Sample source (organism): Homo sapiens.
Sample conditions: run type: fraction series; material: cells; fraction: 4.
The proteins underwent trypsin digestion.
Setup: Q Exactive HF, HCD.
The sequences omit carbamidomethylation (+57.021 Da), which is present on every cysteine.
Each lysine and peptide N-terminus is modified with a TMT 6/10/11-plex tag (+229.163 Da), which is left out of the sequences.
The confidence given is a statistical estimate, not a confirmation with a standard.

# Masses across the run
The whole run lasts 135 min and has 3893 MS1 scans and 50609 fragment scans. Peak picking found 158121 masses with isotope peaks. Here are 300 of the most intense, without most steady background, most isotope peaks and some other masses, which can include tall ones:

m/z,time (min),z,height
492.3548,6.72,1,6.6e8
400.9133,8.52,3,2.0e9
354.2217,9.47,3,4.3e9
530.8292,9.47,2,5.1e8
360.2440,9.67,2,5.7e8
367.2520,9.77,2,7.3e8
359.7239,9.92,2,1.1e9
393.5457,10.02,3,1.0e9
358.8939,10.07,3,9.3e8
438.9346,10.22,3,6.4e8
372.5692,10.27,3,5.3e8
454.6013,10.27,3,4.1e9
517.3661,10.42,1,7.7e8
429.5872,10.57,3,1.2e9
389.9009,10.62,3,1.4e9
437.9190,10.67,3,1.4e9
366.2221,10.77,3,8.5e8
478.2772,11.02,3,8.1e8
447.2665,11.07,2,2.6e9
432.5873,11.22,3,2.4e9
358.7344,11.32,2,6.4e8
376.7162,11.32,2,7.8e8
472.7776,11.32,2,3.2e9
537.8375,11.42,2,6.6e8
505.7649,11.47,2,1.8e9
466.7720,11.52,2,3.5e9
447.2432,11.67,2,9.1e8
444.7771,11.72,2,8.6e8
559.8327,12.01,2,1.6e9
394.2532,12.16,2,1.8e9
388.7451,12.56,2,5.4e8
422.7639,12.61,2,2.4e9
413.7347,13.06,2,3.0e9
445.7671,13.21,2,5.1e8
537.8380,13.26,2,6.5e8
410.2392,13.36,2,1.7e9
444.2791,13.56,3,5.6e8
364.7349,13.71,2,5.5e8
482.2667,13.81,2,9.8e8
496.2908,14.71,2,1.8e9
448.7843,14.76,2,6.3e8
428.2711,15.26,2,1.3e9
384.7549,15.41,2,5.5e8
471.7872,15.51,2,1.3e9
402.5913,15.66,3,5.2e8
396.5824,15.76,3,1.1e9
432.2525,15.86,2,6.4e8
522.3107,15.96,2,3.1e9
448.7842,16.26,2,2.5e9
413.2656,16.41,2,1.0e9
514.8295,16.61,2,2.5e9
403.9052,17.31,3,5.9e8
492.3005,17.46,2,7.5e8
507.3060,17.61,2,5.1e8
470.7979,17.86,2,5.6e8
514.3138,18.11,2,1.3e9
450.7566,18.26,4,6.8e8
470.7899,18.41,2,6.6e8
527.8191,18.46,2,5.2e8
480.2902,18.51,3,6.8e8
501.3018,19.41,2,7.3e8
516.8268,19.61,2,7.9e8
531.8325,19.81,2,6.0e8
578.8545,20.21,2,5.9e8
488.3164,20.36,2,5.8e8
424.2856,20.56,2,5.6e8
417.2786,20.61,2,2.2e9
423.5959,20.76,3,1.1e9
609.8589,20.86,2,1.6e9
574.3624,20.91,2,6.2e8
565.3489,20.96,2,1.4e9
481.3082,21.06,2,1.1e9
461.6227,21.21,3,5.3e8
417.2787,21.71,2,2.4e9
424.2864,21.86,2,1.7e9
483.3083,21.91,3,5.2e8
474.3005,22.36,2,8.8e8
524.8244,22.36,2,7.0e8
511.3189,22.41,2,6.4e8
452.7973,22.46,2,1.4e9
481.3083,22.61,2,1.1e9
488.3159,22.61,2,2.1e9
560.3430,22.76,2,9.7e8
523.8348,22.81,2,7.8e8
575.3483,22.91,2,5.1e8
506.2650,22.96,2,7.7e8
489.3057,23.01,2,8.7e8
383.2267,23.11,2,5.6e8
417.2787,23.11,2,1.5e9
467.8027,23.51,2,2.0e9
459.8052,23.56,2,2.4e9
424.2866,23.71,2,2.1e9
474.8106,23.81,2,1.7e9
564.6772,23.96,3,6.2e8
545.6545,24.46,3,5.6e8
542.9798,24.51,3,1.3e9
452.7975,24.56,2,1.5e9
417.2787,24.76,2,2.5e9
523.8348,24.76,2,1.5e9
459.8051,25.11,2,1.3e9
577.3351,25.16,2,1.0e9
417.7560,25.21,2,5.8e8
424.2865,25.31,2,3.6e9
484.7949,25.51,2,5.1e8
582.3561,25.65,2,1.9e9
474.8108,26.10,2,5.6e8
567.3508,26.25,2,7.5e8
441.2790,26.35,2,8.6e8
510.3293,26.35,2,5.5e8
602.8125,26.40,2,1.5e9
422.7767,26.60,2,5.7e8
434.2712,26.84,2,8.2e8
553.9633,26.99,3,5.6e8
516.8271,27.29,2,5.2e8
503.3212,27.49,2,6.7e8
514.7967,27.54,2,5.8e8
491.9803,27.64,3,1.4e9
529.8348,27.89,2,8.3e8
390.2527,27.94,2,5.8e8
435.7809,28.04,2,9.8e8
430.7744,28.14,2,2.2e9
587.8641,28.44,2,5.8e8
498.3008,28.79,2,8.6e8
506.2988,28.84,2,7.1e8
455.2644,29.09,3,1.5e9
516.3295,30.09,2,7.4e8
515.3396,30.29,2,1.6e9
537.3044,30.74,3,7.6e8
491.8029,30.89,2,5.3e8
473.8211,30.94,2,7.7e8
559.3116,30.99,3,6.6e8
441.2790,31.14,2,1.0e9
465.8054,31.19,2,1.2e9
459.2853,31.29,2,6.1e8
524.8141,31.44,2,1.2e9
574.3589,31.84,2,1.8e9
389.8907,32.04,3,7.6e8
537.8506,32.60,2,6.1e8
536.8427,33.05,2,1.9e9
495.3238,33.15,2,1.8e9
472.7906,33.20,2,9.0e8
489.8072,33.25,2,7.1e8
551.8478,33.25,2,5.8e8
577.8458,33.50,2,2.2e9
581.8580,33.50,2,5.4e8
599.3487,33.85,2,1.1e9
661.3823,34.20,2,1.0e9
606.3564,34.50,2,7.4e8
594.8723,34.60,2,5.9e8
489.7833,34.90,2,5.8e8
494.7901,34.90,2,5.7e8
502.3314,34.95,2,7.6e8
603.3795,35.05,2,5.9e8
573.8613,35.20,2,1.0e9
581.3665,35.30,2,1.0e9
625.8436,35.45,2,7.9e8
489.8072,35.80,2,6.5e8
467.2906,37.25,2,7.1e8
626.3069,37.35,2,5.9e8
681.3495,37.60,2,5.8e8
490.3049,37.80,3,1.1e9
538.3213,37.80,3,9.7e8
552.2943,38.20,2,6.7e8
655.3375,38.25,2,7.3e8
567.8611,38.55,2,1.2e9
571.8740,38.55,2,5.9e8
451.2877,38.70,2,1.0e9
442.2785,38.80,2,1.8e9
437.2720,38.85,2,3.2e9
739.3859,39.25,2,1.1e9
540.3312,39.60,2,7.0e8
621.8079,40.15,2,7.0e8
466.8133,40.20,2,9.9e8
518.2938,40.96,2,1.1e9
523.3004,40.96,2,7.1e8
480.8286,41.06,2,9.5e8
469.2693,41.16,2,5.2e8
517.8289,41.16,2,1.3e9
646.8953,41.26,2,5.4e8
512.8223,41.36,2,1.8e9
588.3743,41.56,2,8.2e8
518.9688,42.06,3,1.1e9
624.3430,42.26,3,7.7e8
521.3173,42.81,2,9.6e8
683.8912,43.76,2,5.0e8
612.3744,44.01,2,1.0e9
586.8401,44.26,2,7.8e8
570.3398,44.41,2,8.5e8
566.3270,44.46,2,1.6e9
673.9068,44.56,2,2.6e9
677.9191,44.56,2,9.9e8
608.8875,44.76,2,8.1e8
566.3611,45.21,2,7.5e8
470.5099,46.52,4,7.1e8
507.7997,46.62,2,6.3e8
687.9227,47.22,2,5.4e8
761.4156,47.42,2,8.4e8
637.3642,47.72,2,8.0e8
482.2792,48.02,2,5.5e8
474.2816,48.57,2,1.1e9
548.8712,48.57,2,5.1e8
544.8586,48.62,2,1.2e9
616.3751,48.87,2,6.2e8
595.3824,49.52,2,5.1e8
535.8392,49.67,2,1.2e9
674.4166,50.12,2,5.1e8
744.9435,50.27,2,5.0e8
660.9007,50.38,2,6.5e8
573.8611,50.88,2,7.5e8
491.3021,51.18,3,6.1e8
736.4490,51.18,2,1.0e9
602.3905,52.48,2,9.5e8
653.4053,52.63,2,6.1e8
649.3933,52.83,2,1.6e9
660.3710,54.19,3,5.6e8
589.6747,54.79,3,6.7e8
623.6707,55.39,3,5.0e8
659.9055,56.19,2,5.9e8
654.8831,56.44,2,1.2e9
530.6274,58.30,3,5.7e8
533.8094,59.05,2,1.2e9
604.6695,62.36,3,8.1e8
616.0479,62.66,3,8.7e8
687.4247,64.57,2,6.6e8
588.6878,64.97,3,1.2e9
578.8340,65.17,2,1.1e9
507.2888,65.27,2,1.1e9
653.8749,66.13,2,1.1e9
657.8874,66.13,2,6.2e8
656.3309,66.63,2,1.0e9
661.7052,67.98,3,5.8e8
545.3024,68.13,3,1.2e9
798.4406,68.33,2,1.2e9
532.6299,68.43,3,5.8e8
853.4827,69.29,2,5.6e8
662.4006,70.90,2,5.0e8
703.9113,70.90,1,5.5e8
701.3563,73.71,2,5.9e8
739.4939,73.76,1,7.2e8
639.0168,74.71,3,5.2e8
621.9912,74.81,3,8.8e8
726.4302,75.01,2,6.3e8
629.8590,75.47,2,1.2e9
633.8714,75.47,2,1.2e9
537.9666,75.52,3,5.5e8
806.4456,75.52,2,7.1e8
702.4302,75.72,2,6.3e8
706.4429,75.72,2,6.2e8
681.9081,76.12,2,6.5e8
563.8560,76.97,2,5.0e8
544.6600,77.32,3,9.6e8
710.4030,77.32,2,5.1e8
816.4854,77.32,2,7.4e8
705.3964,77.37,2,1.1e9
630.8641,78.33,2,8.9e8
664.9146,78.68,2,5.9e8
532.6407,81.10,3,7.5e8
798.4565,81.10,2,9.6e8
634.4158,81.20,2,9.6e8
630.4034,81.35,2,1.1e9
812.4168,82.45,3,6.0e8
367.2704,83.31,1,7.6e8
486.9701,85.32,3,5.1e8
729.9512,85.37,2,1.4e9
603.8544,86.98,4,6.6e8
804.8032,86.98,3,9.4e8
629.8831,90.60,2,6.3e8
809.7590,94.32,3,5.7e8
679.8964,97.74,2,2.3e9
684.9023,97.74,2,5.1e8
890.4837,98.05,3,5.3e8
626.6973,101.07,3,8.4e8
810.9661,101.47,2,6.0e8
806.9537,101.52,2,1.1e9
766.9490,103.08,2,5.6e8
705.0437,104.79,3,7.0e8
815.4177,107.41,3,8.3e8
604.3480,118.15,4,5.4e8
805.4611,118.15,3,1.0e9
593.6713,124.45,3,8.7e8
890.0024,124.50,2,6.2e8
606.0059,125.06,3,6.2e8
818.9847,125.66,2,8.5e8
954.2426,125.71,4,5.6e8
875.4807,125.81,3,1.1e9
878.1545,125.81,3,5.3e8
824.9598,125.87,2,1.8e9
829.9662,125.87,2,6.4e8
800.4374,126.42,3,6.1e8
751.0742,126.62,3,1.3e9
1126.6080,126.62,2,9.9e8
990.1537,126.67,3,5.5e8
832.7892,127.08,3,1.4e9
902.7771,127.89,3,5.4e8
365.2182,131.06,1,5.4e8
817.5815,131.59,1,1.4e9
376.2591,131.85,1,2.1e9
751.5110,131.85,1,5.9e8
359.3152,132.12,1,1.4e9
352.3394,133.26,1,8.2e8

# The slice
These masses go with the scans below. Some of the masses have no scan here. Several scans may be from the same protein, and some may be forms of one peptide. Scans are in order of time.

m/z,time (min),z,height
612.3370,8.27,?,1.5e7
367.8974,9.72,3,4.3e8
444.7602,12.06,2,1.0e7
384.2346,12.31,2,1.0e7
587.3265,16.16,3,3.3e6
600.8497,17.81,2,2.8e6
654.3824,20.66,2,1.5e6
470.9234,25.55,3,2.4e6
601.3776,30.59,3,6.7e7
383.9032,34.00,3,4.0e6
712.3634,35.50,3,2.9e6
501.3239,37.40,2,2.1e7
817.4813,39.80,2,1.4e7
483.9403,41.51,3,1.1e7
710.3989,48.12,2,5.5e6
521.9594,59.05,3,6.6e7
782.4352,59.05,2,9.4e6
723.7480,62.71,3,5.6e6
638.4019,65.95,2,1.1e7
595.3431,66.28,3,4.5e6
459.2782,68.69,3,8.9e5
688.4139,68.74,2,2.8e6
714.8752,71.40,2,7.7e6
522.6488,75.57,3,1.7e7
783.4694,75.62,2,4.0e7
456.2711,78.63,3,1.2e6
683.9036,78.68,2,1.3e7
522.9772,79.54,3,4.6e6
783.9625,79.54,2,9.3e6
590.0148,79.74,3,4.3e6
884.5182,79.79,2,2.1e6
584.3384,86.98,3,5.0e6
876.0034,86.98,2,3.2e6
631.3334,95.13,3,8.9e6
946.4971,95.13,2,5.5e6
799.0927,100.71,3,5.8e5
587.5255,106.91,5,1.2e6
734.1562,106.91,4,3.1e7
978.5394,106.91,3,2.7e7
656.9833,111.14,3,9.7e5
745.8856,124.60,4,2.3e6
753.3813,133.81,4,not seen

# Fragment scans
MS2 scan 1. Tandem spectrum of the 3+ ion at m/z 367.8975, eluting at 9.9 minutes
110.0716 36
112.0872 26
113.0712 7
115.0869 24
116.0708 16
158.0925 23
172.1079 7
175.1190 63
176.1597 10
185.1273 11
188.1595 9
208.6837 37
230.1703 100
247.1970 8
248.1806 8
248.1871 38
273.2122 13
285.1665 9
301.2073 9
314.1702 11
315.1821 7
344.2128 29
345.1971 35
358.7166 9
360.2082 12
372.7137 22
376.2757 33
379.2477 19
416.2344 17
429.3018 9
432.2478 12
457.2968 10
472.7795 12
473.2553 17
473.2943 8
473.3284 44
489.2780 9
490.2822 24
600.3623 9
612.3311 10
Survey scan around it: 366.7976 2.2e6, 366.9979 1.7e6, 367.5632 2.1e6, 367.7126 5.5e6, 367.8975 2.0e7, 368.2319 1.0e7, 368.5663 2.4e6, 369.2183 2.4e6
What each peak is: no ion series assigned
Possible identities: none found

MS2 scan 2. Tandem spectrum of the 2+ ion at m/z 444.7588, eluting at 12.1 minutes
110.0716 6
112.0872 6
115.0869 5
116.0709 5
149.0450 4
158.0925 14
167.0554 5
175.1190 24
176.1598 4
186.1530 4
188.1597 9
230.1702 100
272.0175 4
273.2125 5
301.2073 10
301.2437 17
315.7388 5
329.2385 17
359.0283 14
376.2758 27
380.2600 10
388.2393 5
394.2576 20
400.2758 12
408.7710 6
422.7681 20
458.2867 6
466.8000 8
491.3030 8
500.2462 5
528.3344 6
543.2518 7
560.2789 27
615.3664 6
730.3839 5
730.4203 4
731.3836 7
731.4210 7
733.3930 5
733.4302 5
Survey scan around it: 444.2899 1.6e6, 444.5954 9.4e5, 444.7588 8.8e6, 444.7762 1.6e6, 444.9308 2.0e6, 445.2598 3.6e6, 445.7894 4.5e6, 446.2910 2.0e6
What each peak is:
112.0872,Imm-R-17
158.0925,y1-17
175.1190,y1
230.1702,cleaved tag
301.2437,a1
329.2385,b1
543.2518,y6-17
560.2789,y6
Possible identities:
- VPGSSGR | 0.25
Source protein: Serine/threonine-protein kinase OSR1 (OXSR1, O95747), if the peptide is right

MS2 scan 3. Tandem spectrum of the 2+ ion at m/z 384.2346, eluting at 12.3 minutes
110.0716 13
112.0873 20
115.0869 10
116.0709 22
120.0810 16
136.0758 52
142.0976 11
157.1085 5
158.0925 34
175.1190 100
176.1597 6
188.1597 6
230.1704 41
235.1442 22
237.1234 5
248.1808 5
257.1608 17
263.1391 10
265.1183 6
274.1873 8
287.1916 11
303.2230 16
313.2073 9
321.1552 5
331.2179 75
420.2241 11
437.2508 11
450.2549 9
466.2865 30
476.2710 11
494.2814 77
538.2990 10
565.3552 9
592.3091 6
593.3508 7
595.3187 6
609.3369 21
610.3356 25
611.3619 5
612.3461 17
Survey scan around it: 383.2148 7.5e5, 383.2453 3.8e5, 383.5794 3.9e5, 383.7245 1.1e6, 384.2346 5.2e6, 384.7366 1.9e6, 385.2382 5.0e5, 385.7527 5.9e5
What each peak is: no ion series assigned
Possible identities: no confident match

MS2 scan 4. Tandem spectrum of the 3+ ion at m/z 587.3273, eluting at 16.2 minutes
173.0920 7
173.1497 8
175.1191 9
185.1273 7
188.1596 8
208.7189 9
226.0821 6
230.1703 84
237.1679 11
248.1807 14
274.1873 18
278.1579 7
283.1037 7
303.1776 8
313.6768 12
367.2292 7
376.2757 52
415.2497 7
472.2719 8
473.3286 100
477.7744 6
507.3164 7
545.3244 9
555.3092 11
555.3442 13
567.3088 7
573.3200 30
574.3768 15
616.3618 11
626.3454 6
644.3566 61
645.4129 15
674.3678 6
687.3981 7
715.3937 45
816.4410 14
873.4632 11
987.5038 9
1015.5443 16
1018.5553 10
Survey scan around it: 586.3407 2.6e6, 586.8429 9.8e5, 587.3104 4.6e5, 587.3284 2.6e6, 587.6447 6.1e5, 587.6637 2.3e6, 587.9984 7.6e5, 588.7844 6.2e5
What each peak is:
173.0920,internal TA
230.1703,cleaved tag
237.1679,y2^2
376.2757,y1
415.2497,b2
472.2719,b3
473.3286,y2
545.3244,a4
555.3092,b4-18
573.3200,b4
574.3768,y3
616.3618,a5
626.3454,b5-18
644.3566,b5
645.4129,y4
687.3981,a6
715.3937,b6
816.4410,b7
873.4632,b8
987.5038,b9
Possible identities:
- GQGTAATGNQATPK | 0.99
Source protein: FK506-binding protein 15 (FKBP15, Q5T1M5)

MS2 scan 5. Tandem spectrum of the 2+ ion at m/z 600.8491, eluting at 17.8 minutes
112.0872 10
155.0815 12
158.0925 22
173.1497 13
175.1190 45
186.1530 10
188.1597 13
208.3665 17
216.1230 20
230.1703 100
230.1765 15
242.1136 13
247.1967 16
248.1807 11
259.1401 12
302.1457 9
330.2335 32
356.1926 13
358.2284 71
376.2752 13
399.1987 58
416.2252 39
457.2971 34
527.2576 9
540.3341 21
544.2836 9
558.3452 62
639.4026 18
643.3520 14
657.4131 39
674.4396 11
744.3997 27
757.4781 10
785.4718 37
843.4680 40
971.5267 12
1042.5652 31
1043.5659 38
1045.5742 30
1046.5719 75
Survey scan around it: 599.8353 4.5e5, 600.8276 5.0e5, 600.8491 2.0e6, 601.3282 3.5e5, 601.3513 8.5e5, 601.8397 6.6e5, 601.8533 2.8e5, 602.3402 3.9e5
What each peak is:
112.0872,Imm-R-17
155.0815,internal PG
158.0925,y1-17
175.1190,y1
230.1703,cleaved tag
242.1136,internal PGS
302.1457,y3-17
330.2335,a1
358.2284,b1
399.1987,y4-17
416.2252,y4
457.2971,b2
527.2576,y5-17
540.3341,b3-18
544.2836,y5
558.3452,b3
639.4026,b4-18
643.3520,y6
657.4131,b4
744.3997,y7
757.4781,a5
785.4718,b5
843.4680,y8
Possible identities:
- QVTVQPGSR | 0.99
Source protein: BRCA1-A complex subunit RAP80 (UIMC1, Q96RL1)

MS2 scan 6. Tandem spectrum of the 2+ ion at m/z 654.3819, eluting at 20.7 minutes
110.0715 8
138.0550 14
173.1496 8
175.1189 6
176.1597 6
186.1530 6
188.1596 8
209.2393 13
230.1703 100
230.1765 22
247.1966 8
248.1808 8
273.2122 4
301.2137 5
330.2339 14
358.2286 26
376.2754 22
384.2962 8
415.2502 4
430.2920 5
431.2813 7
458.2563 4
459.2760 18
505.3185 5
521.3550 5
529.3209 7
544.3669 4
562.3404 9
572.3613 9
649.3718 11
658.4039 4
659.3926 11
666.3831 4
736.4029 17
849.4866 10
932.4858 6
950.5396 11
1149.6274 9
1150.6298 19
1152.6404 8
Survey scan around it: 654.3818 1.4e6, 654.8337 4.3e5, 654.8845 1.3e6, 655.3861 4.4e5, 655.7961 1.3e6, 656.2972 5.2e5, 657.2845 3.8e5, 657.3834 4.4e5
What each peak is:
230.1703,cleaved tag
330.2339,a1
358.2286,b1
376.2754,y1
431.2813,a2
459.2760,b2
505.3185,y2
544.3669,a3
562.3404,y3
572.3613,b3
649.3718,y4
659.3926,b4
736.4029,y5
849.4866,y6
932.4858,b7
950.5396,y7
Possible identities:
- QTLSSGEK | 0.99
Source protein: Gigaxonin (GAN, Q9H2C0)

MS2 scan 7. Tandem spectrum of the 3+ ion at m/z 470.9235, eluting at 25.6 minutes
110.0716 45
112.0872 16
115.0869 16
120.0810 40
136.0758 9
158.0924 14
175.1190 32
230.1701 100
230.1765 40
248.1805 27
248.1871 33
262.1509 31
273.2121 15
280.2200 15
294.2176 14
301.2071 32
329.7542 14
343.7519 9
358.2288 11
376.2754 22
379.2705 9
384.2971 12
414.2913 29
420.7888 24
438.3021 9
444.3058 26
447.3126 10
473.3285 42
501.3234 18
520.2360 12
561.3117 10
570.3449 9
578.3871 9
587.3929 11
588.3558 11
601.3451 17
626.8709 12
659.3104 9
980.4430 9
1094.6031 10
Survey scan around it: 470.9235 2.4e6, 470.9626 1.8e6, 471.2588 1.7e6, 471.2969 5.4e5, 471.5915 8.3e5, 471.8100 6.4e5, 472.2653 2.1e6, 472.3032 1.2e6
What each peak is:
112.0872,Imm-R-17
120.0810,Imm-F
158.0924,y1-17
175.1190,y1
230.1701,cleaved tag
262.1509,y2
273.2121,a1
301.2071,b1
414.2913,b2
473.3285,a3
501.3234,b3
520.2360,y4
570.3449,b4-18
588.3558,b4
659.3104,y5-17
980.4430,y8-17
Possible identities:
- ALSSFREESR | 0.99
Source protein: Gigaxonin (GAN, Q9H2C0)

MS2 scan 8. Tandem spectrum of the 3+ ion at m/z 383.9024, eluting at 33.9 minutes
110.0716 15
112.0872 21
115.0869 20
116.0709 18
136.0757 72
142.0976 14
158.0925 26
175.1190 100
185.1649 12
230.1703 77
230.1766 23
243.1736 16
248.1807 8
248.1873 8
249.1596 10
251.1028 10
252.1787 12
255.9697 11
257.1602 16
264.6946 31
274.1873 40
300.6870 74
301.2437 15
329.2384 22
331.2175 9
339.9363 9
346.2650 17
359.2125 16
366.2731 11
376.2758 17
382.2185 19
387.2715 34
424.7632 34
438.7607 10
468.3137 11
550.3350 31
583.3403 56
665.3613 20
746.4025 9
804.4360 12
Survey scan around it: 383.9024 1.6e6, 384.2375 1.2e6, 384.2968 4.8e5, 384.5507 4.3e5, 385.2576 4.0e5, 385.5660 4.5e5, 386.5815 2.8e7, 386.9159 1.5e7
What each peak is:
112.0872,Imm-R-17
136.0757,Imm-Y
158.0925,y1-17
175.1190,y1
230.1703,cleaved tag
243.1736,b2^2
257.1602,y2-17
274.1873,y2
300.6870,b3^2
301.2437,a1
329.2384,b1
382.2185,b4^2
387.2715,y3
438.7607,b5^2
468.3137,b2-17
550.3350,y4
583.3403,b3-17
665.3613,y5
746.4025,b4-17
804.4360,y6-17
Possible identities:
- VRDYLVR | 0.99
Source protein: GTP-binding protein 1 (GTPBP1, O00178)

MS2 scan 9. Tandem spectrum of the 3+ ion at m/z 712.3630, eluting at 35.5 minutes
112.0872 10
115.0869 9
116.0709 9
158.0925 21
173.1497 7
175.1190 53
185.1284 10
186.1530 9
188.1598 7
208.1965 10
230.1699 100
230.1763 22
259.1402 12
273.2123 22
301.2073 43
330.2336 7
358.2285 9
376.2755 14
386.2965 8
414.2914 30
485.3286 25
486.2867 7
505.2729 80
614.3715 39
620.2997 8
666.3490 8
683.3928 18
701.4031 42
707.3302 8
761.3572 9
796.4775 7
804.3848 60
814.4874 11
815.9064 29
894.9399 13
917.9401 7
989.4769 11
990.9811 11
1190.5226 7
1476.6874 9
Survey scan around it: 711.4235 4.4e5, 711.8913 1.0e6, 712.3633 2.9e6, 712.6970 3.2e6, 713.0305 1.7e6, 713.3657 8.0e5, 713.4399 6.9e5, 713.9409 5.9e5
What each peak is:
112.0872,Imm-R-17
158.0925,y1-17
175.1190,y1
185.1284,internal IA
230.1699,cleaved tag
259.1402,y2-17
273.2123,a1
301.2073,b1
386.2965,a2
414.2914,b2
485.3286,b3
505.2729,y5
614.3715,b4
620.2997,y6
666.3490,b10^2
683.3928,b5-18
701.4031,b5
707.3302,y7
761.3572,y14^2
796.4775,b6-18
804.3848,y8
814.4874,b6
815.9064,b13^2
894.9399,b15^2
917.9401,y17^2
1190.5226,y11-17
Possible identities:
- AIAESLNSCRPSDASATR | 0.99
Source protein: BRCA1-A complex subunit RAP80 (UIMC1, Q96RL1)

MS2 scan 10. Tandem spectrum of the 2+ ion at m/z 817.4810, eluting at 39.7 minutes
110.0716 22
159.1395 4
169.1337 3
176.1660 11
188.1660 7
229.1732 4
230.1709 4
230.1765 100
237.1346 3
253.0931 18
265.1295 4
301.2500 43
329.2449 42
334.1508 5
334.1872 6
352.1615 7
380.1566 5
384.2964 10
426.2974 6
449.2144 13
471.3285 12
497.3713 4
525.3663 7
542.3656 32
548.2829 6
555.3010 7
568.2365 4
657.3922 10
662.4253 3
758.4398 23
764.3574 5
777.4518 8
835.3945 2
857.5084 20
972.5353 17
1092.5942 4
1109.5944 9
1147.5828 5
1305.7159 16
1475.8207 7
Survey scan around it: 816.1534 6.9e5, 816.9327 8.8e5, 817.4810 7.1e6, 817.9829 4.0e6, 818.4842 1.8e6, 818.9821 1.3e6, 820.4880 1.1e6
What each peak is: no ion series assigned
Possible identities: unknown

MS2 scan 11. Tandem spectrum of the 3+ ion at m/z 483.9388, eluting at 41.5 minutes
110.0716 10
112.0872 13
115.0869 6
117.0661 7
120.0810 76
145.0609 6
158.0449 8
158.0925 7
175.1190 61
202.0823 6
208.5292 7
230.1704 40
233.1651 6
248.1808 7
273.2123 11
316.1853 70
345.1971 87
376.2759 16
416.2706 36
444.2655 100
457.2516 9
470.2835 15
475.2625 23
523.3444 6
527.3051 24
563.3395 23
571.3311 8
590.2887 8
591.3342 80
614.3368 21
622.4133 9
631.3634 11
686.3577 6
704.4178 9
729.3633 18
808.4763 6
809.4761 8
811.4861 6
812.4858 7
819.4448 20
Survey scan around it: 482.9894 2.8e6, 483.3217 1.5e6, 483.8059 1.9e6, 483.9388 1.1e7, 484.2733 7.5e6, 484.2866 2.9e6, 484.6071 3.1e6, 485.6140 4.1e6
What each peak is:
112.0872,Imm-R-17
117.0661,internal SG-28
120.0810,Imm-F
145.0609,internal SG
158.0925,y1-17
175.1190,y1
202.0823,internal SGG
230.1704,cleaved tag
316.1853,y6^2
345.1971,b1
416.2706,a2
444.2655,b2
470.2835,y4-17
527.3051,y5-17
563.3395,a3
591.3342,b3
614.3368,y6-17
631.3634,y6
704.4178,b4
729.3633,y7-17
819.4448,b5
Possible identities:
- DVFIDSGGVRR | 0.99
Source protein: Queuosine 5'-phosphate N-glycosylase/hydrolase (QNG1, Q5T6V5)

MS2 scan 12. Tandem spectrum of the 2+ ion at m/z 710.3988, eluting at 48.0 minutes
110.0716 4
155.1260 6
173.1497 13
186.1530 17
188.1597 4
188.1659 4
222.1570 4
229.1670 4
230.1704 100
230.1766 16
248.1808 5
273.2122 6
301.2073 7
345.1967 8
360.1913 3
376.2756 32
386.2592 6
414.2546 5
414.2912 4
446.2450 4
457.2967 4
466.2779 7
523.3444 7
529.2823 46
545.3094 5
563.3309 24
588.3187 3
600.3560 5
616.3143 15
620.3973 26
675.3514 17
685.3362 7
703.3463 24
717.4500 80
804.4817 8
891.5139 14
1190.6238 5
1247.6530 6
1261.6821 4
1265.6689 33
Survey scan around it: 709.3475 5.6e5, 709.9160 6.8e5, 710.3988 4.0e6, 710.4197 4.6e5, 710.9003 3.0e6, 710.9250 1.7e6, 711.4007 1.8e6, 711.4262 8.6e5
What each peak is: no ion series assigned
Possible identities: not identified

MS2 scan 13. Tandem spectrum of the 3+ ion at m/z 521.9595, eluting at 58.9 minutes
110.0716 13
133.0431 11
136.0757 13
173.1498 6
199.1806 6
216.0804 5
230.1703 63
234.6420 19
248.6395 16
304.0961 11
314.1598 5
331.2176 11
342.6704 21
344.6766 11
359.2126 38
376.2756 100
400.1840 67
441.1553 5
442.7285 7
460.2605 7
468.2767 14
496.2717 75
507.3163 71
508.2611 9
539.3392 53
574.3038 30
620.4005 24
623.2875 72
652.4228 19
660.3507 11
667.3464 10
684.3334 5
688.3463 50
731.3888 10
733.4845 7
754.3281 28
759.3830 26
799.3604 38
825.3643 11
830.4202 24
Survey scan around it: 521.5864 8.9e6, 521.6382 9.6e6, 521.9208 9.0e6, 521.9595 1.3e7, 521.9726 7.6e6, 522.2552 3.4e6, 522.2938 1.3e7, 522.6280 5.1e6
What each peak is:
110.0716,Imm-H
136.0757,Imm-Y
230.1703,cleaved tag
248.6395,b2^2
304.0961,internal MGD
314.1598,b3^2
331.2176,a1
342.6704,b4^2
359.2126,b1
376.2756,y1
400.1840,b5^2
441.1553,internal HMGD
468.2767,a2
496.2717,b2
539.3392,y2
652.4228,y3
684.3334,b4
799.3604,b5
Possible identities:
- EHMGDILYK | 0.99
Source protein: V-type proton ATPase catalytic subunit A (ATP6V1A, P38606)
Probable second peptide in the scan: YDDMAACMK [z=3] - y2 507.3163, b2 508.2611, b3 623.2875, y3 667.3464, b4 754.3281, b5 825.3643

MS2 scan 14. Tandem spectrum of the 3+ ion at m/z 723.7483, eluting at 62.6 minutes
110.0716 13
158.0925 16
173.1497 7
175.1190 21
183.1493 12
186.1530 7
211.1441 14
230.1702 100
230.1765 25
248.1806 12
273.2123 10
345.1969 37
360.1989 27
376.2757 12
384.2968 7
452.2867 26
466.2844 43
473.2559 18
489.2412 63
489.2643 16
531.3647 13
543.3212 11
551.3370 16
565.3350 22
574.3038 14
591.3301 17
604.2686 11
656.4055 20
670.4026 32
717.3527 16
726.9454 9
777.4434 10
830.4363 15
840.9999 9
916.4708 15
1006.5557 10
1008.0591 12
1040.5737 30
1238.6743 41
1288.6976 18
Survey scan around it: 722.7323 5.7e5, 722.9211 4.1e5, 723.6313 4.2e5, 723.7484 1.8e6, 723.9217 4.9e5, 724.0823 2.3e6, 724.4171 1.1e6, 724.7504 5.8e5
What each peak is:
158.0925,y1-17
175.1190,y1
183.1493,internal PL-28
211.1441,internal PL
230.1702,cleaved tag
345.1969,b1
360.1989,y3
466.2844,b4^2
473.2559,b2
489.2412,y4
565.3350,b6^2
574.3038,b3
604.2686,y5
670.4026,b8^2
717.3527,y6
726.9454,b9^2
830.4363,y7
840.9999,b11^2
1040.5737,y9
1238.6743,y11
Possible identities:
- DQTKPTPLILDEQGR | 0.99
Source protein: U4/U6 small nuclear ribonucleoprotein Prp3 (PRPF3, O43395)

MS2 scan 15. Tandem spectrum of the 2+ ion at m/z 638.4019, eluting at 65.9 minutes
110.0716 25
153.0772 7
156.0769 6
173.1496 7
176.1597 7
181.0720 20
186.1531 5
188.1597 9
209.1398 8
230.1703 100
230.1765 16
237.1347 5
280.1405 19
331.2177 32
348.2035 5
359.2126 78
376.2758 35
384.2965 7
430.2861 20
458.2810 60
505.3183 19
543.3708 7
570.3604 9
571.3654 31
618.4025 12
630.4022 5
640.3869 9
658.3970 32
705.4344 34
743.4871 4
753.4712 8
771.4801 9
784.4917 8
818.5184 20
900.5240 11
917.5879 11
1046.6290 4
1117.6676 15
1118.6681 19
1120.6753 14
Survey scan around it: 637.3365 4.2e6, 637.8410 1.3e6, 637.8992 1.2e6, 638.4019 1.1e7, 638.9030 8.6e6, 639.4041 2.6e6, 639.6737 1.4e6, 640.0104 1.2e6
What each peak is:
230.1703,cleaved tag
331.2177,a1
359.2126,b1
376.2758,y1
430.2861,a2
458.2810,b2
505.3183,y2
543.3708,a3
571.3654,b3
618.4025,y3
630.4022,a4
640.3869,b4-18
658.3970,b4
705.4344,y4
743.4871,a5
753.4712,b5-18
771.4801,b5
818.5184,y5
900.5240,b6
917.5879,y6
Possible identities:
- EVISLEK | 0.95
Source protein: Gigaxonin (GAN, Q9H2C0) (or a close relative)

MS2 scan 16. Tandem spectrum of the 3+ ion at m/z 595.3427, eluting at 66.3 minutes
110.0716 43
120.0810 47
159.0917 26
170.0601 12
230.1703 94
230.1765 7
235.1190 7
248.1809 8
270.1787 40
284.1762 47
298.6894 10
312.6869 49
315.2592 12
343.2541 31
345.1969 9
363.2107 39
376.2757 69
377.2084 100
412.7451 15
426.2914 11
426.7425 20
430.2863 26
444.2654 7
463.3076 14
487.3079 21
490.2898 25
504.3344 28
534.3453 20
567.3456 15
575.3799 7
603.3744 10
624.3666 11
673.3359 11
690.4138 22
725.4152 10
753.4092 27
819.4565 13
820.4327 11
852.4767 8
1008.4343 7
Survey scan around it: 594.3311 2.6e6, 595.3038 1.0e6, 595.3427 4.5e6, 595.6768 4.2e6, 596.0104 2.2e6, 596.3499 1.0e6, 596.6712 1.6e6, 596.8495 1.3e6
What each peak is:
110.0716,Imm-H
159.0917,Imm-W
230.1703,cleaved tag
284.1762,b3^2
312.6869,b4^2
315.2592,a1
343.2541,b1
376.2757,y1
377.2084,b5^2
426.7425,b6^2
430.2863,b2
487.3079,y2-17
504.3344,y2
567.3456,b3
624.3666,b4
690.4138,y3
725.4152,a5
753.4092,b5
819.4565,y4
852.4767,b6
Possible identities:
- ISHGEVLEWQK | 0.99
Source protein: Serrate RNA effector molecule homolog (SRRT, Q9BXP5)

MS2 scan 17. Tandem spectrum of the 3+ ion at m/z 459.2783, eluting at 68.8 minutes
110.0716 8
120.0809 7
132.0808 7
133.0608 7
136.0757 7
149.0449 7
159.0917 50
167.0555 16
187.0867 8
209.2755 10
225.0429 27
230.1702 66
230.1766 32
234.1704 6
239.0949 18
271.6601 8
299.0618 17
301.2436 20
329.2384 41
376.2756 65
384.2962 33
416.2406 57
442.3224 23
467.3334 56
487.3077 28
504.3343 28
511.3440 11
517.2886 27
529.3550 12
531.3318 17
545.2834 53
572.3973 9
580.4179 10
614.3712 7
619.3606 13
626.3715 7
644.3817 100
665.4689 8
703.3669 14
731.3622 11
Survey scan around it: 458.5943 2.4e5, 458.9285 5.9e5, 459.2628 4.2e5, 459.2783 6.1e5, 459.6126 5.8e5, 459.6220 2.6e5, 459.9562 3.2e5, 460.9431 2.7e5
What each peak is:
230.1702,cleaved tag
301.2436,a1
329.2384,b1
376.2756,y1
442.3224,b2
487.3077,y2-17
504.3343,y2
511.3440,b3-18
529.3550,b3
619.3606,y3
626.3715,b4-18
644.3817,b4
Possible identities:
- VLSDLDQK | 0.99
Source protein: Tyrosine-protein phosphatase non-receptor type 23 (PTPN23, Q9H3S7)

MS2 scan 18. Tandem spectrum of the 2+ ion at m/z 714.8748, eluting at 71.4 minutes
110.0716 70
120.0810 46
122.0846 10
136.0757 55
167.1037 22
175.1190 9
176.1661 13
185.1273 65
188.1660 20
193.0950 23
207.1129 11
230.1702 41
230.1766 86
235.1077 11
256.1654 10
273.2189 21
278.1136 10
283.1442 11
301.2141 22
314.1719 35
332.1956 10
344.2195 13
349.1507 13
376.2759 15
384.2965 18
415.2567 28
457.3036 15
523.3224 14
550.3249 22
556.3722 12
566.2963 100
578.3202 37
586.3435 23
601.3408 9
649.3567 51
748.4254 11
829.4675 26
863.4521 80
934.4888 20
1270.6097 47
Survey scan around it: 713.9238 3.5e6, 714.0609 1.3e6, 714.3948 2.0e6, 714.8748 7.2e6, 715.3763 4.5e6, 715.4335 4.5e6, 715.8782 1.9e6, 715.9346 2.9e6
What each peak is: no ion series assigned
Possible identities: unidentified

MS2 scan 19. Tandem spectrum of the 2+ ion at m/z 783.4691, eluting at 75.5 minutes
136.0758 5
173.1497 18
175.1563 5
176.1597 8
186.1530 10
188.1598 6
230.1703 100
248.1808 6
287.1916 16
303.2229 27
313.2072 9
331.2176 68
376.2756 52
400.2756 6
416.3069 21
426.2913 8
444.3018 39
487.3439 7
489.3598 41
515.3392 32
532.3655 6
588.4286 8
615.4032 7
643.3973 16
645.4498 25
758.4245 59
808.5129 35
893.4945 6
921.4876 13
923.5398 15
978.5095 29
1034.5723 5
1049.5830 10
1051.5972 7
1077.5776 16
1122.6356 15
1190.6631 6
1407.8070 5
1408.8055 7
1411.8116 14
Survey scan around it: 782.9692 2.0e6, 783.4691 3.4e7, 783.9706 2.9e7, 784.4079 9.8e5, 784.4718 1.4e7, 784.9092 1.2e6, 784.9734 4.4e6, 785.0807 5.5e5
What each peak is:
136.0758,Imm-Y
230.1703,cleaved tag
303.2229,a1
331.2176,b1
376.2756,y1
416.3069,a2
426.2913,b2-18
444.3018,b2
487.3439,a3
489.3598,y2
515.3392,b3
588.4286,y3
615.4032,a4
643.3973,b4
645.4498,y4
758.4245,b5
808.5129,y5
893.4945,a6
921.4876,b6
923.5398,y6
978.5095,b7
1034.5723,y7-17
1049.5830,a8
1051.5972,y7
1077.5776,b8
1122.6356,y8
1190.6631,b9
Possible identities:
- TIAQDYGVLK | 0.99
Source protein: Peroxiredoxin-1 (PRDX1, Q06830)

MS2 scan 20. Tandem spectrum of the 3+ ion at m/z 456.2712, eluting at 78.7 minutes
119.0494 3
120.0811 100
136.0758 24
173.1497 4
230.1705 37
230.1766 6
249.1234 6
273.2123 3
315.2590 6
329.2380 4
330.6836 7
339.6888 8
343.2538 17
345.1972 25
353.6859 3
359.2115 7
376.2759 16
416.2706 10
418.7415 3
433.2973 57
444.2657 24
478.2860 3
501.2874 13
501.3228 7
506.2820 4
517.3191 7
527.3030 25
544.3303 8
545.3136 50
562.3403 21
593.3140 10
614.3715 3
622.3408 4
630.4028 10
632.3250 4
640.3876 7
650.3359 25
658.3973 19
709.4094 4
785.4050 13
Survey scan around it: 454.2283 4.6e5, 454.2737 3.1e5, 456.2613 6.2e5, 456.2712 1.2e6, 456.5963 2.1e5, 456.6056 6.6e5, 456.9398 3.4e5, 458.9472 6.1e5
What each peak is:
120.0811,Imm-F
230.1705,cleaved tag
345.1972,b1
376.2759,y1
416.2706,a2
433.2973,y2
444.2657,b2
517.3191,a3
527.3030,b3-18
544.3303,y3-18
545.3136,b3
562.3403,y3
630.4028,a4
640.3876,b4-18
658.3973,b4
709.4094,y4
Possible identities:
- DVTLFEGK | 0.99
Source protein: Queuosine 5'-phosphate N-glycosylase/hydrolase (QNG1, Q5T6V5)

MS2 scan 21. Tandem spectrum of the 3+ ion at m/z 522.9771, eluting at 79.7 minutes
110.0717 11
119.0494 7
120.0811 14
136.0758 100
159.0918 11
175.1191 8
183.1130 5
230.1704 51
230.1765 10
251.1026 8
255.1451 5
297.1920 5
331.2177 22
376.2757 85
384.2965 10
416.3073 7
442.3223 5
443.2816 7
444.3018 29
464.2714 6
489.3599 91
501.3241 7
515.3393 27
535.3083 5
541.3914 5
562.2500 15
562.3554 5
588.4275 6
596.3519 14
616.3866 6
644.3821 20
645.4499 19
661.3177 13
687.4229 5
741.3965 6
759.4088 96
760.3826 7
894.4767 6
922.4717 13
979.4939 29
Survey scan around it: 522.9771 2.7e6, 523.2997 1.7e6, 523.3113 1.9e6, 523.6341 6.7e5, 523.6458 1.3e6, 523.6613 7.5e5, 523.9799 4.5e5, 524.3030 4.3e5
Compared with scan 19, the neutral mass is about 0.99 Da heavier. The peaks in common include that scan's b1, b2, b3, y1, y2, y3 and y4. Moved by the same mass: that scan's b4 to 644.3821, b5 to 759.4088, b6 to 922.4717, b7 to 979.4939.
What each peak is:
136.0758,Imm-Y
230.1704,cleaved tag
331.2177,b1
376.2757,y1
416.3073,a2
444.3018,b2
489.3599,y2
515.3393,b3
588.4275,y3
616.3866,a4
644.3821,b4
645.4499,y4
741.3965,b5-18
759.4088,b5
894.4767,a6
922.4717,b6
979.4939,b7
Possible identities:
- TIAQ(deam)DYGVLK | 0.99
Source protein: Peroxiredoxin-1 (PRDX1, Q06830)

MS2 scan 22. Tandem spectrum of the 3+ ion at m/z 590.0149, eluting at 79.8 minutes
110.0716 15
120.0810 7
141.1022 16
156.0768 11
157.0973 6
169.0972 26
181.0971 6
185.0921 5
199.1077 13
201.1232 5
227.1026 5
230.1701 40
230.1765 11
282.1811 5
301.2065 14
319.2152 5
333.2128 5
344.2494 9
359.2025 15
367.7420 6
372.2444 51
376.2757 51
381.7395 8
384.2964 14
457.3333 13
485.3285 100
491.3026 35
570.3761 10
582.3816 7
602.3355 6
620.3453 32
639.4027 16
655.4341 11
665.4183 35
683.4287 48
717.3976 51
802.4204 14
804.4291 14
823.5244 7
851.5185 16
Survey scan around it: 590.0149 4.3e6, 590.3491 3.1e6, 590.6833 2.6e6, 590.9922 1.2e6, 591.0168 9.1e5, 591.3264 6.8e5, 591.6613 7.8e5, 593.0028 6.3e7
What each peak is:
141.1022,internal PA-28
157.0973,internal SP-28
169.0972,internal PA
181.0971,internal PT-18
185.0921,internal SP
199.1077,internal PT
201.1232,internal LS
227.1026,internal PE
230.1701,cleaved tag
282.1811,internal ALP
301.2065,b1
344.2494,a2
359.2025,y4^2
372.2444,b2
376.2757,y1
457.3333,a3
485.3285,b3
491.3026,y2
582.3816,b4
602.3355,y3-18
620.3453,y3
655.4341,a5
665.4183,b5-18
683.4287,b5
717.3976,y4
804.4291,y5
823.5244,a7
851.5185,b7
Possible identities:
- AALPTPALSPEDK | 0.99
Source protein: Tyrosine-protein phosphatase non-receptor type 23 (PTPN23, Q9H3S7)

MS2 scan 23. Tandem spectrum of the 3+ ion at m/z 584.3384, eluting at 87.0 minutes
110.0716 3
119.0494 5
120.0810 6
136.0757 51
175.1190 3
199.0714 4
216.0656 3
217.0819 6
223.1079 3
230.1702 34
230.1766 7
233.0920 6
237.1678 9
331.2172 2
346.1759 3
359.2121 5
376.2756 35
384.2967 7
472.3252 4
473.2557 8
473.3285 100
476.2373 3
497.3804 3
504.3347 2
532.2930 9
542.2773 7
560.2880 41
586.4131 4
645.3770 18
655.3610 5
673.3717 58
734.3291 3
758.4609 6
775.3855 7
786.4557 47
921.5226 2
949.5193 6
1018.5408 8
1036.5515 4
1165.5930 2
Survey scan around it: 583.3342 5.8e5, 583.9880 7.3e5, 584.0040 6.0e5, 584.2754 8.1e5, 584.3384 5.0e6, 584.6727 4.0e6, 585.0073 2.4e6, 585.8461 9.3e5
What each peak is:
136.0757,Imm-Y
199.0714,internal SE-18
217.0819,internal SE
230.1702,cleaved tag
237.1678,y2^2
331.2172,a1
359.2121,b1
376.2756,y1
473.2557,b2
473.3285,y2
532.2930,a3
542.2773,b3-18
560.2880,b3
586.4131,y3
645.3770,a4
655.3610,b4-18
673.3717,b4
758.4609,a5
786.4557,b5
921.5226,a6
949.5193,b6
1018.5408,b7-18
1036.5515,b7
1165.5930,b8
Possible identities:
- ENSLLYSEIPK | 0.99
Source protein: Dipeptidyl peptidase 9 (DPP9, Q86TI2)

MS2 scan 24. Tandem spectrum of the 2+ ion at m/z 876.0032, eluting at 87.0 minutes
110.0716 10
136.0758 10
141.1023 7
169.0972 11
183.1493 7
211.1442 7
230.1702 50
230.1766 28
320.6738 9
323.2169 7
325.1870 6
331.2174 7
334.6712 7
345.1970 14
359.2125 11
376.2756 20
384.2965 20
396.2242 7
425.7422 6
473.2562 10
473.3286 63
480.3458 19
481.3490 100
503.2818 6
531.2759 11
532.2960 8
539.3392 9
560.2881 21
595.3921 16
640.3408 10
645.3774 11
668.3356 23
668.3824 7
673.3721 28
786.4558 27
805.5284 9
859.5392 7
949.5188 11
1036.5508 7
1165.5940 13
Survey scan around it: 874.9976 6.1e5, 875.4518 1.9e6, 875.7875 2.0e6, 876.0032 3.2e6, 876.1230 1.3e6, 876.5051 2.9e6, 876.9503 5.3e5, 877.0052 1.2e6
The same neutral mass as scan 23, in a different charge state and at about the same time. Recurring here: that scan's b3, b4, b5, b6, b7, b8, y1 and y2.
What each peak is:
136.0758,Imm-Y
230.1702,cleaved tag
331.2174,a1
359.2125,b1
376.2756,y1
473.2562,b2
473.3286,y2
532.2960,a3
560.2881,b3
645.3774,a4
673.3721,b4
786.4558,b5
949.5188,b6
1036.5508,b7
1165.5940,b8
Possible identities:
- ENSLLYSEIPK | 0.99
Source protein: Dipeptidyl peptidase 9 (DPP9, Q86TI2)

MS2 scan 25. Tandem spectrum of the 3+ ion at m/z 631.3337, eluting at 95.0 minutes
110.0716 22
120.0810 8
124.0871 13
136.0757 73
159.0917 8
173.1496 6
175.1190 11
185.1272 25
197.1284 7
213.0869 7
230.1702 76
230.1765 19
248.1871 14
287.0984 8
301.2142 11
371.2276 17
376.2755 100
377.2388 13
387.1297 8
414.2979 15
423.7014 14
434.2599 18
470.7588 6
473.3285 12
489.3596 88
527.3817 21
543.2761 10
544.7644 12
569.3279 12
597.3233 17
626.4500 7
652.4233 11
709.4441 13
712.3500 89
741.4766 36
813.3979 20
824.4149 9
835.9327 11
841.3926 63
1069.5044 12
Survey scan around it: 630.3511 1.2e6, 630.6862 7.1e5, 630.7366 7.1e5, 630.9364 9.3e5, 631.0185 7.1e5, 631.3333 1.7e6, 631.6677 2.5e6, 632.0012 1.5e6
What each peak is:
120.0810,Imm-F
136.0757,Imm-Y
230.1702,cleaved tag
287.0984,internal DNG
376.2755,y1
377.2388,b1
434.2599,b2
489.3596,y2
569.3279,a3
597.3233,b3
652.4233,y3
709.4441,y4
712.3500,b4
813.3979,a5
841.3926,b5
1069.5044,b7
Possible identities:
- FGYDEIDNGYLK | 0.99
Source protein: Peroxisomal acyl-coenzyme A oxidase 1 (ACOX1, Q15067)

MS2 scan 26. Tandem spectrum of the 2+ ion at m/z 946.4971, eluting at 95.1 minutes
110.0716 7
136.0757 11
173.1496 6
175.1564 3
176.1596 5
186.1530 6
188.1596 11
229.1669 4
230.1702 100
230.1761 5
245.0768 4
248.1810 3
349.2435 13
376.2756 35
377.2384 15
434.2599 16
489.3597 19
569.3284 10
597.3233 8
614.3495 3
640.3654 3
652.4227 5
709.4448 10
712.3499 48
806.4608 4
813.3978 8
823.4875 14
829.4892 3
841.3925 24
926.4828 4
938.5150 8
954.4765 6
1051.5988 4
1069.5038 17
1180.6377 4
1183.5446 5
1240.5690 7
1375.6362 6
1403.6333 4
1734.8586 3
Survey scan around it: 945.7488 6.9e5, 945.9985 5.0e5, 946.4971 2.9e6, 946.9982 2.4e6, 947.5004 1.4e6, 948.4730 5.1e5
The same neutral mass as scan 25, in a different charge state and at about the same time. The peaks in common include that scan's b3, b4, b5, b7, y1, y2, y3 and y4.
What each peak is:
136.0757,Imm-Y
230.1702,cleaved tag
245.0768,internal DE
349.2435,a1
376.2756,y1
377.2384,b1
434.2599,b2
489.3597,y2
569.3284,a3
597.3233,b3
652.4227,y3
709.4448,y4
712.3499,b4
806.4608,y5-17
813.3978,a5
823.4875,y5
841.3925,b5
926.4828,a6
938.5150,y6
954.4765,b6
1051.5988,y7
1069.5038,b7
1180.6377,y8
1183.5446,b8
1240.5690,b9
1375.6362,a10
1403.6333,b10
Possible identities:
- FGYDEIDNGYLK | 0.99
Source protein: Peroxisomal acyl-coenzyme A oxidase 1 (ACOX1, Q15067)

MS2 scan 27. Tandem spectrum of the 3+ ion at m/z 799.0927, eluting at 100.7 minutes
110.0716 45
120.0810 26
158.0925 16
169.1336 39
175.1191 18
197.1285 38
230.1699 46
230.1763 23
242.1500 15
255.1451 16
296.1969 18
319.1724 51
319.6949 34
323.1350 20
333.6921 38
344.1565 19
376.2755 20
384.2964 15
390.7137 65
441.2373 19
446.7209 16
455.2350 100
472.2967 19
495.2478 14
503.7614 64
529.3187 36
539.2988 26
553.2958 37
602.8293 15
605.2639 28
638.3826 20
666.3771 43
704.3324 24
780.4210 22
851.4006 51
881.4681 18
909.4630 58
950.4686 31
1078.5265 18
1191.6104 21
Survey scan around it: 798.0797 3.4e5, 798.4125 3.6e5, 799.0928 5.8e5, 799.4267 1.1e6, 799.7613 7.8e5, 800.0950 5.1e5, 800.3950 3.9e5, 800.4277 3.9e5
What each peak is:
110.0716,Imm-H
120.0810,Imm-F
158.0925,y1-17
169.1336,internal PV-28
175.1191,y1
197.1285,internal PV
230.1699,cleaved tag
242.1500,internal LQ
296.1969,internal PVV
319.1724,y3
333.6921,b4^2
344.1565,y7-17^2
390.7137,b5^2
446.7209,b6-17^2
455.2350,b6^2
472.2967,b2
495.2478,b7-17^2
503.7614,b7^2
529.3187,b3
553.2958,b8^2
602.8293,b9^2
605.2639,y6
638.3826,a4
666.3771,b4
704.3324,y7
780.4210,b5
851.4006,y8
881.4681,a6
909.4630,b6
950.4686,y9
1078.5265,y10
1191.6104,y11
Possible identities:
- LEGHNEPVVLQVFVGNDSGR | 0.99
Source protein: Nuclear factor of activated T-cells 5 (NFAT5, O94916)

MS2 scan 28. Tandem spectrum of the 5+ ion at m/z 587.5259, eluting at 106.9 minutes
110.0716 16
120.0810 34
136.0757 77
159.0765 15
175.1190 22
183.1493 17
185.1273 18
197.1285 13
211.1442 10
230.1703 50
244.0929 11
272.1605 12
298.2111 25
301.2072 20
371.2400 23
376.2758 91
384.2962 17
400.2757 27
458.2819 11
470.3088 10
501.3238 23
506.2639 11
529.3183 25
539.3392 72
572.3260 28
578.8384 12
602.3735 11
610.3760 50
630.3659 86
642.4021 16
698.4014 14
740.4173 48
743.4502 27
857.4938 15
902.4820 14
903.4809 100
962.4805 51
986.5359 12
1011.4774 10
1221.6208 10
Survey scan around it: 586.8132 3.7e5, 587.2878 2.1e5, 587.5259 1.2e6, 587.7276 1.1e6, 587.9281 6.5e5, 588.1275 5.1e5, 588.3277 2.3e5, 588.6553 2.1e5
What each peak is:
136.0757,Imm-Y
183.1493,internal PL-28
211.1442,internal PL
230.1703,cleaved tag
244.0929,internal NE
301.2072,b1
376.2758,y1
400.2757,b2
501.3238,b3
539.3392,y2
602.3735,a4
610.3760,y3
630.3659,b4
743.4502,b5
857.4938,b6
986.5359,b7
Possible identities:
- AVTELNEPLSNEDRNLLSVAYK | 0.90
Source protein: 14-3-3 protein eta (YWHAH, Q04917)

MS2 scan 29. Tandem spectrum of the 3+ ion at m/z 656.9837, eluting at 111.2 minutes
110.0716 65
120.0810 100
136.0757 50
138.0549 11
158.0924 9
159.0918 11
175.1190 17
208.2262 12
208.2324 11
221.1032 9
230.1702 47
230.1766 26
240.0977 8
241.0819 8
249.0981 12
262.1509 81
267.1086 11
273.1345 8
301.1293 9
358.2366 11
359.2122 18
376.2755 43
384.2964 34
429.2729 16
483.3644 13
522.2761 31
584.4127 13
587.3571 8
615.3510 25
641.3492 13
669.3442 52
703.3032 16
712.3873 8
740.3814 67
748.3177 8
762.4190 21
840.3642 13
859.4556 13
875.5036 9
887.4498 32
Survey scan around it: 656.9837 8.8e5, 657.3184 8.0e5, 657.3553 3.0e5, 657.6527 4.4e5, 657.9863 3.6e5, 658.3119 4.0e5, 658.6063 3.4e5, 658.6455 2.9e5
What each peak is:
110.0716,Imm-H
120.0810,Imm-F
136.0757,Imm-Y
158.0924,y1-17
175.1190,y1
230.1702,cleaved tag
249.0981,internal EH-18
262.1509,y2
267.1086,internal EH
273.1345,internal HY-28
301.1293,internal HY
359.2122,b1
522.2761,b2
641.3492,a3
669.3442,b3
703.3032,y5
712.3873,a4
740.3814,b4
840.3642,y6
859.4556,a5
887.4498,b5
Possible identities:
- EYFAFIEHYYDSR | 0.99
Source protein: TBC1 domain family member 22A (TBC1D22A, Q8WUA7)

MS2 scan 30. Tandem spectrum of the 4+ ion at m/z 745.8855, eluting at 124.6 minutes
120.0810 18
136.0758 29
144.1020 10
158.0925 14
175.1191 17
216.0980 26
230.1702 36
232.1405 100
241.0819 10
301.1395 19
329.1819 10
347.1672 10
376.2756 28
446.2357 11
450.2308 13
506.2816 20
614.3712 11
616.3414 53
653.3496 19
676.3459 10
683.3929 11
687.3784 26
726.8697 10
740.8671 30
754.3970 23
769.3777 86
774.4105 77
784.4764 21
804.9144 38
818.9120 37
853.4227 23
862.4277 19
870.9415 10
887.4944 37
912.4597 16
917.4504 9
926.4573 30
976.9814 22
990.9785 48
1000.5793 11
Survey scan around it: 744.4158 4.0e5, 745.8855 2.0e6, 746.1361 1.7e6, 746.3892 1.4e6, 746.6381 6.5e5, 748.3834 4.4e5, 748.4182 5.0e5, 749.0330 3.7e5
What each peak is:
120.0810,Imm-F
158.0925,y1-17
175.1191,y1
216.0980,internal SQ
230.1702,cleaved tag
232.1405,y2
329.1819,internal ISAG
347.1672,y3
446.2357,y4
506.2816,b2
616.3414,y6
653.3496,b3
676.3459,b10^2
687.3784,y7
740.8671,b11^2
754.3970,b4
769.3777,b12^2
774.4105,y8
818.9120,b13^2
853.4227,b14-18^2
862.4277,b14^2
887.4944,y9
917.4504,b15-18^2
926.4573,b15^2
990.9785,b16^2
1000.5793,y10
Possible identities:
- FEFTPGRDTAEGVSQELISAGLVDGR | 0.99
Source protein: Serine/threonine-protein kinase OSR1 (OXSR1, O95747)

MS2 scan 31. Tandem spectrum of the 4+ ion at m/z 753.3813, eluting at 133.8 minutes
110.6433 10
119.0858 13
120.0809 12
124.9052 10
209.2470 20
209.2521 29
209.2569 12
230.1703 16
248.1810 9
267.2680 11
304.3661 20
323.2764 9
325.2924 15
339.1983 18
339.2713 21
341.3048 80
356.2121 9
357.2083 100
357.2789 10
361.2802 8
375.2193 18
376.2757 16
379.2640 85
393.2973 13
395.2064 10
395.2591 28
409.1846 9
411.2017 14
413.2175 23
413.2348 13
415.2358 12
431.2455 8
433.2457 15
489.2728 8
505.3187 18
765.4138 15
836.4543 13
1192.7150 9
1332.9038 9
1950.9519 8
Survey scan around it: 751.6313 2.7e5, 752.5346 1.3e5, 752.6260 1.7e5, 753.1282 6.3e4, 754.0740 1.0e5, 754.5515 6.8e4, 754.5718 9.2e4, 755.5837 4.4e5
What each peak is: no ion series assigned
Possible identities: no reliable match

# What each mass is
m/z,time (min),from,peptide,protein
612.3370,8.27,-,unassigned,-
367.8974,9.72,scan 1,unassigned,-
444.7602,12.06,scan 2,VPGSSGR (only a guess),"OXSR1, if the peptide is right"
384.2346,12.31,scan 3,unassigned,-
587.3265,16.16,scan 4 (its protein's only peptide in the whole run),GQGTAATGNQATPK,FKBP15 (rests on one peptide)
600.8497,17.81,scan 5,QVTVQPGSR,UIMC1
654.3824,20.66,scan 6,QTLSSGEK,GAN
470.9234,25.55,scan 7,ALSSFREESR,GAN
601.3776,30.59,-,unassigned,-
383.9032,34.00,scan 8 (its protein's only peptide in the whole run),VRDYLVR,GTPBP1 (rests on one peptide)
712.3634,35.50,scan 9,AIAESLNSCRPSDASATR,UIMC1
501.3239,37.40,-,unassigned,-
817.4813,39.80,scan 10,unassigned,-
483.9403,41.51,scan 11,DVFIDSGGVRR,QNG1
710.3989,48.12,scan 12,unassigned,-
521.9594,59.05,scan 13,EHMGDILYK,ATP6V1A
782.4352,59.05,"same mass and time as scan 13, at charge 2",EHMGDILYK,ATP6V1A
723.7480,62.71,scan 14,DQTKPTPLILDEQGR,PRPF3
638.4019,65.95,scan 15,EVISLEK,GAN (or a close relative)
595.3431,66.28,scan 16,ISHGEVLEWQK,SRRT
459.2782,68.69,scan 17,VLSDLDQK,PTPN23
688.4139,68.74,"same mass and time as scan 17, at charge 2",VLSDLDQK,PTPN23
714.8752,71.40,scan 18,unassigned,-
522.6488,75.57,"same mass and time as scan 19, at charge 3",TIAQDYGVLK,PRDX1
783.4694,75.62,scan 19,TIAQDYGVLK,PRDX1
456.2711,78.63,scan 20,DVTLFEGK,QNG1
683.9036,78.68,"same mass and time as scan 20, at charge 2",DVTLFEGK,QNG1
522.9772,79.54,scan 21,TIAQ(deam)DYGVLK,PRDX1
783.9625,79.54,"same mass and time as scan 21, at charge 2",TIAQ(deam)DYGVLK,PRDX1
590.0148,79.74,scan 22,AALPTPALSPEDK,PTPN23
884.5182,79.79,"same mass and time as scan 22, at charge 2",AALPTPALSPEDK,PTPN23
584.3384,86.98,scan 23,ENSLLYSEIPK,DPP9
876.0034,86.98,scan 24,ENSLLYSEIPK,DPP9
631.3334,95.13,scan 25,FGYDEIDNGYLK,ACOX1
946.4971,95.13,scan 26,FGYDEIDNGYLK,ACOX1
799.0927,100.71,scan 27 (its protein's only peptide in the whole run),LEGHNEPVVLQVFVGNDSGR,NFAT5 (rests on one peptide)
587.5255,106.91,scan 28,AVTELNEPLSNEDRNLLSVAYK,YWHAH
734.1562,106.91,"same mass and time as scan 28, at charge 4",AVTELNEPLSNEDRNLLSVAYK,YWHAH
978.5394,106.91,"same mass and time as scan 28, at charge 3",AVTELNEPLSNEDRNLLSVAYK,YWHAH
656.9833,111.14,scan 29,EYFAFIEHYYDSR,TBC1D22A
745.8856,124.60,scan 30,FEFTPGRDTAEGVSQELISAGLVDGR,OXSR1
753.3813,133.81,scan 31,unassigned,-

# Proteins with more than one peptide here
- Scans 5 and 9: 2 peptides of BRCA1-A complex subunit RAP80 (UIMC1, Q96RL1). These scans cover residues 113-130 and 698-706 of its 719 residues.
- Scans 6, 7 and 15: 3 peptides of Gigaxonin (GAN, Q9H2C0). These scans cover residues 19-28, 180-186 and 339-346 of its 597 residues. 1 of the peptides could also come from a close relative.
- Scans 11 and 20: 2 peptides of Queuosine 5'-phosphate N-glycosylase/hydrolase (QNG1, Q5T6V5). These scans cover residues 20-30 and 194-201 of its 341 residues.
- Scans 17 and 22: 2 peptides of Tyrosine-protein phosphatase non-receptor type 23 (PTPN23, Q9H3S7). These scans cover residues 538-550 and 643-650 of its 1636 residues.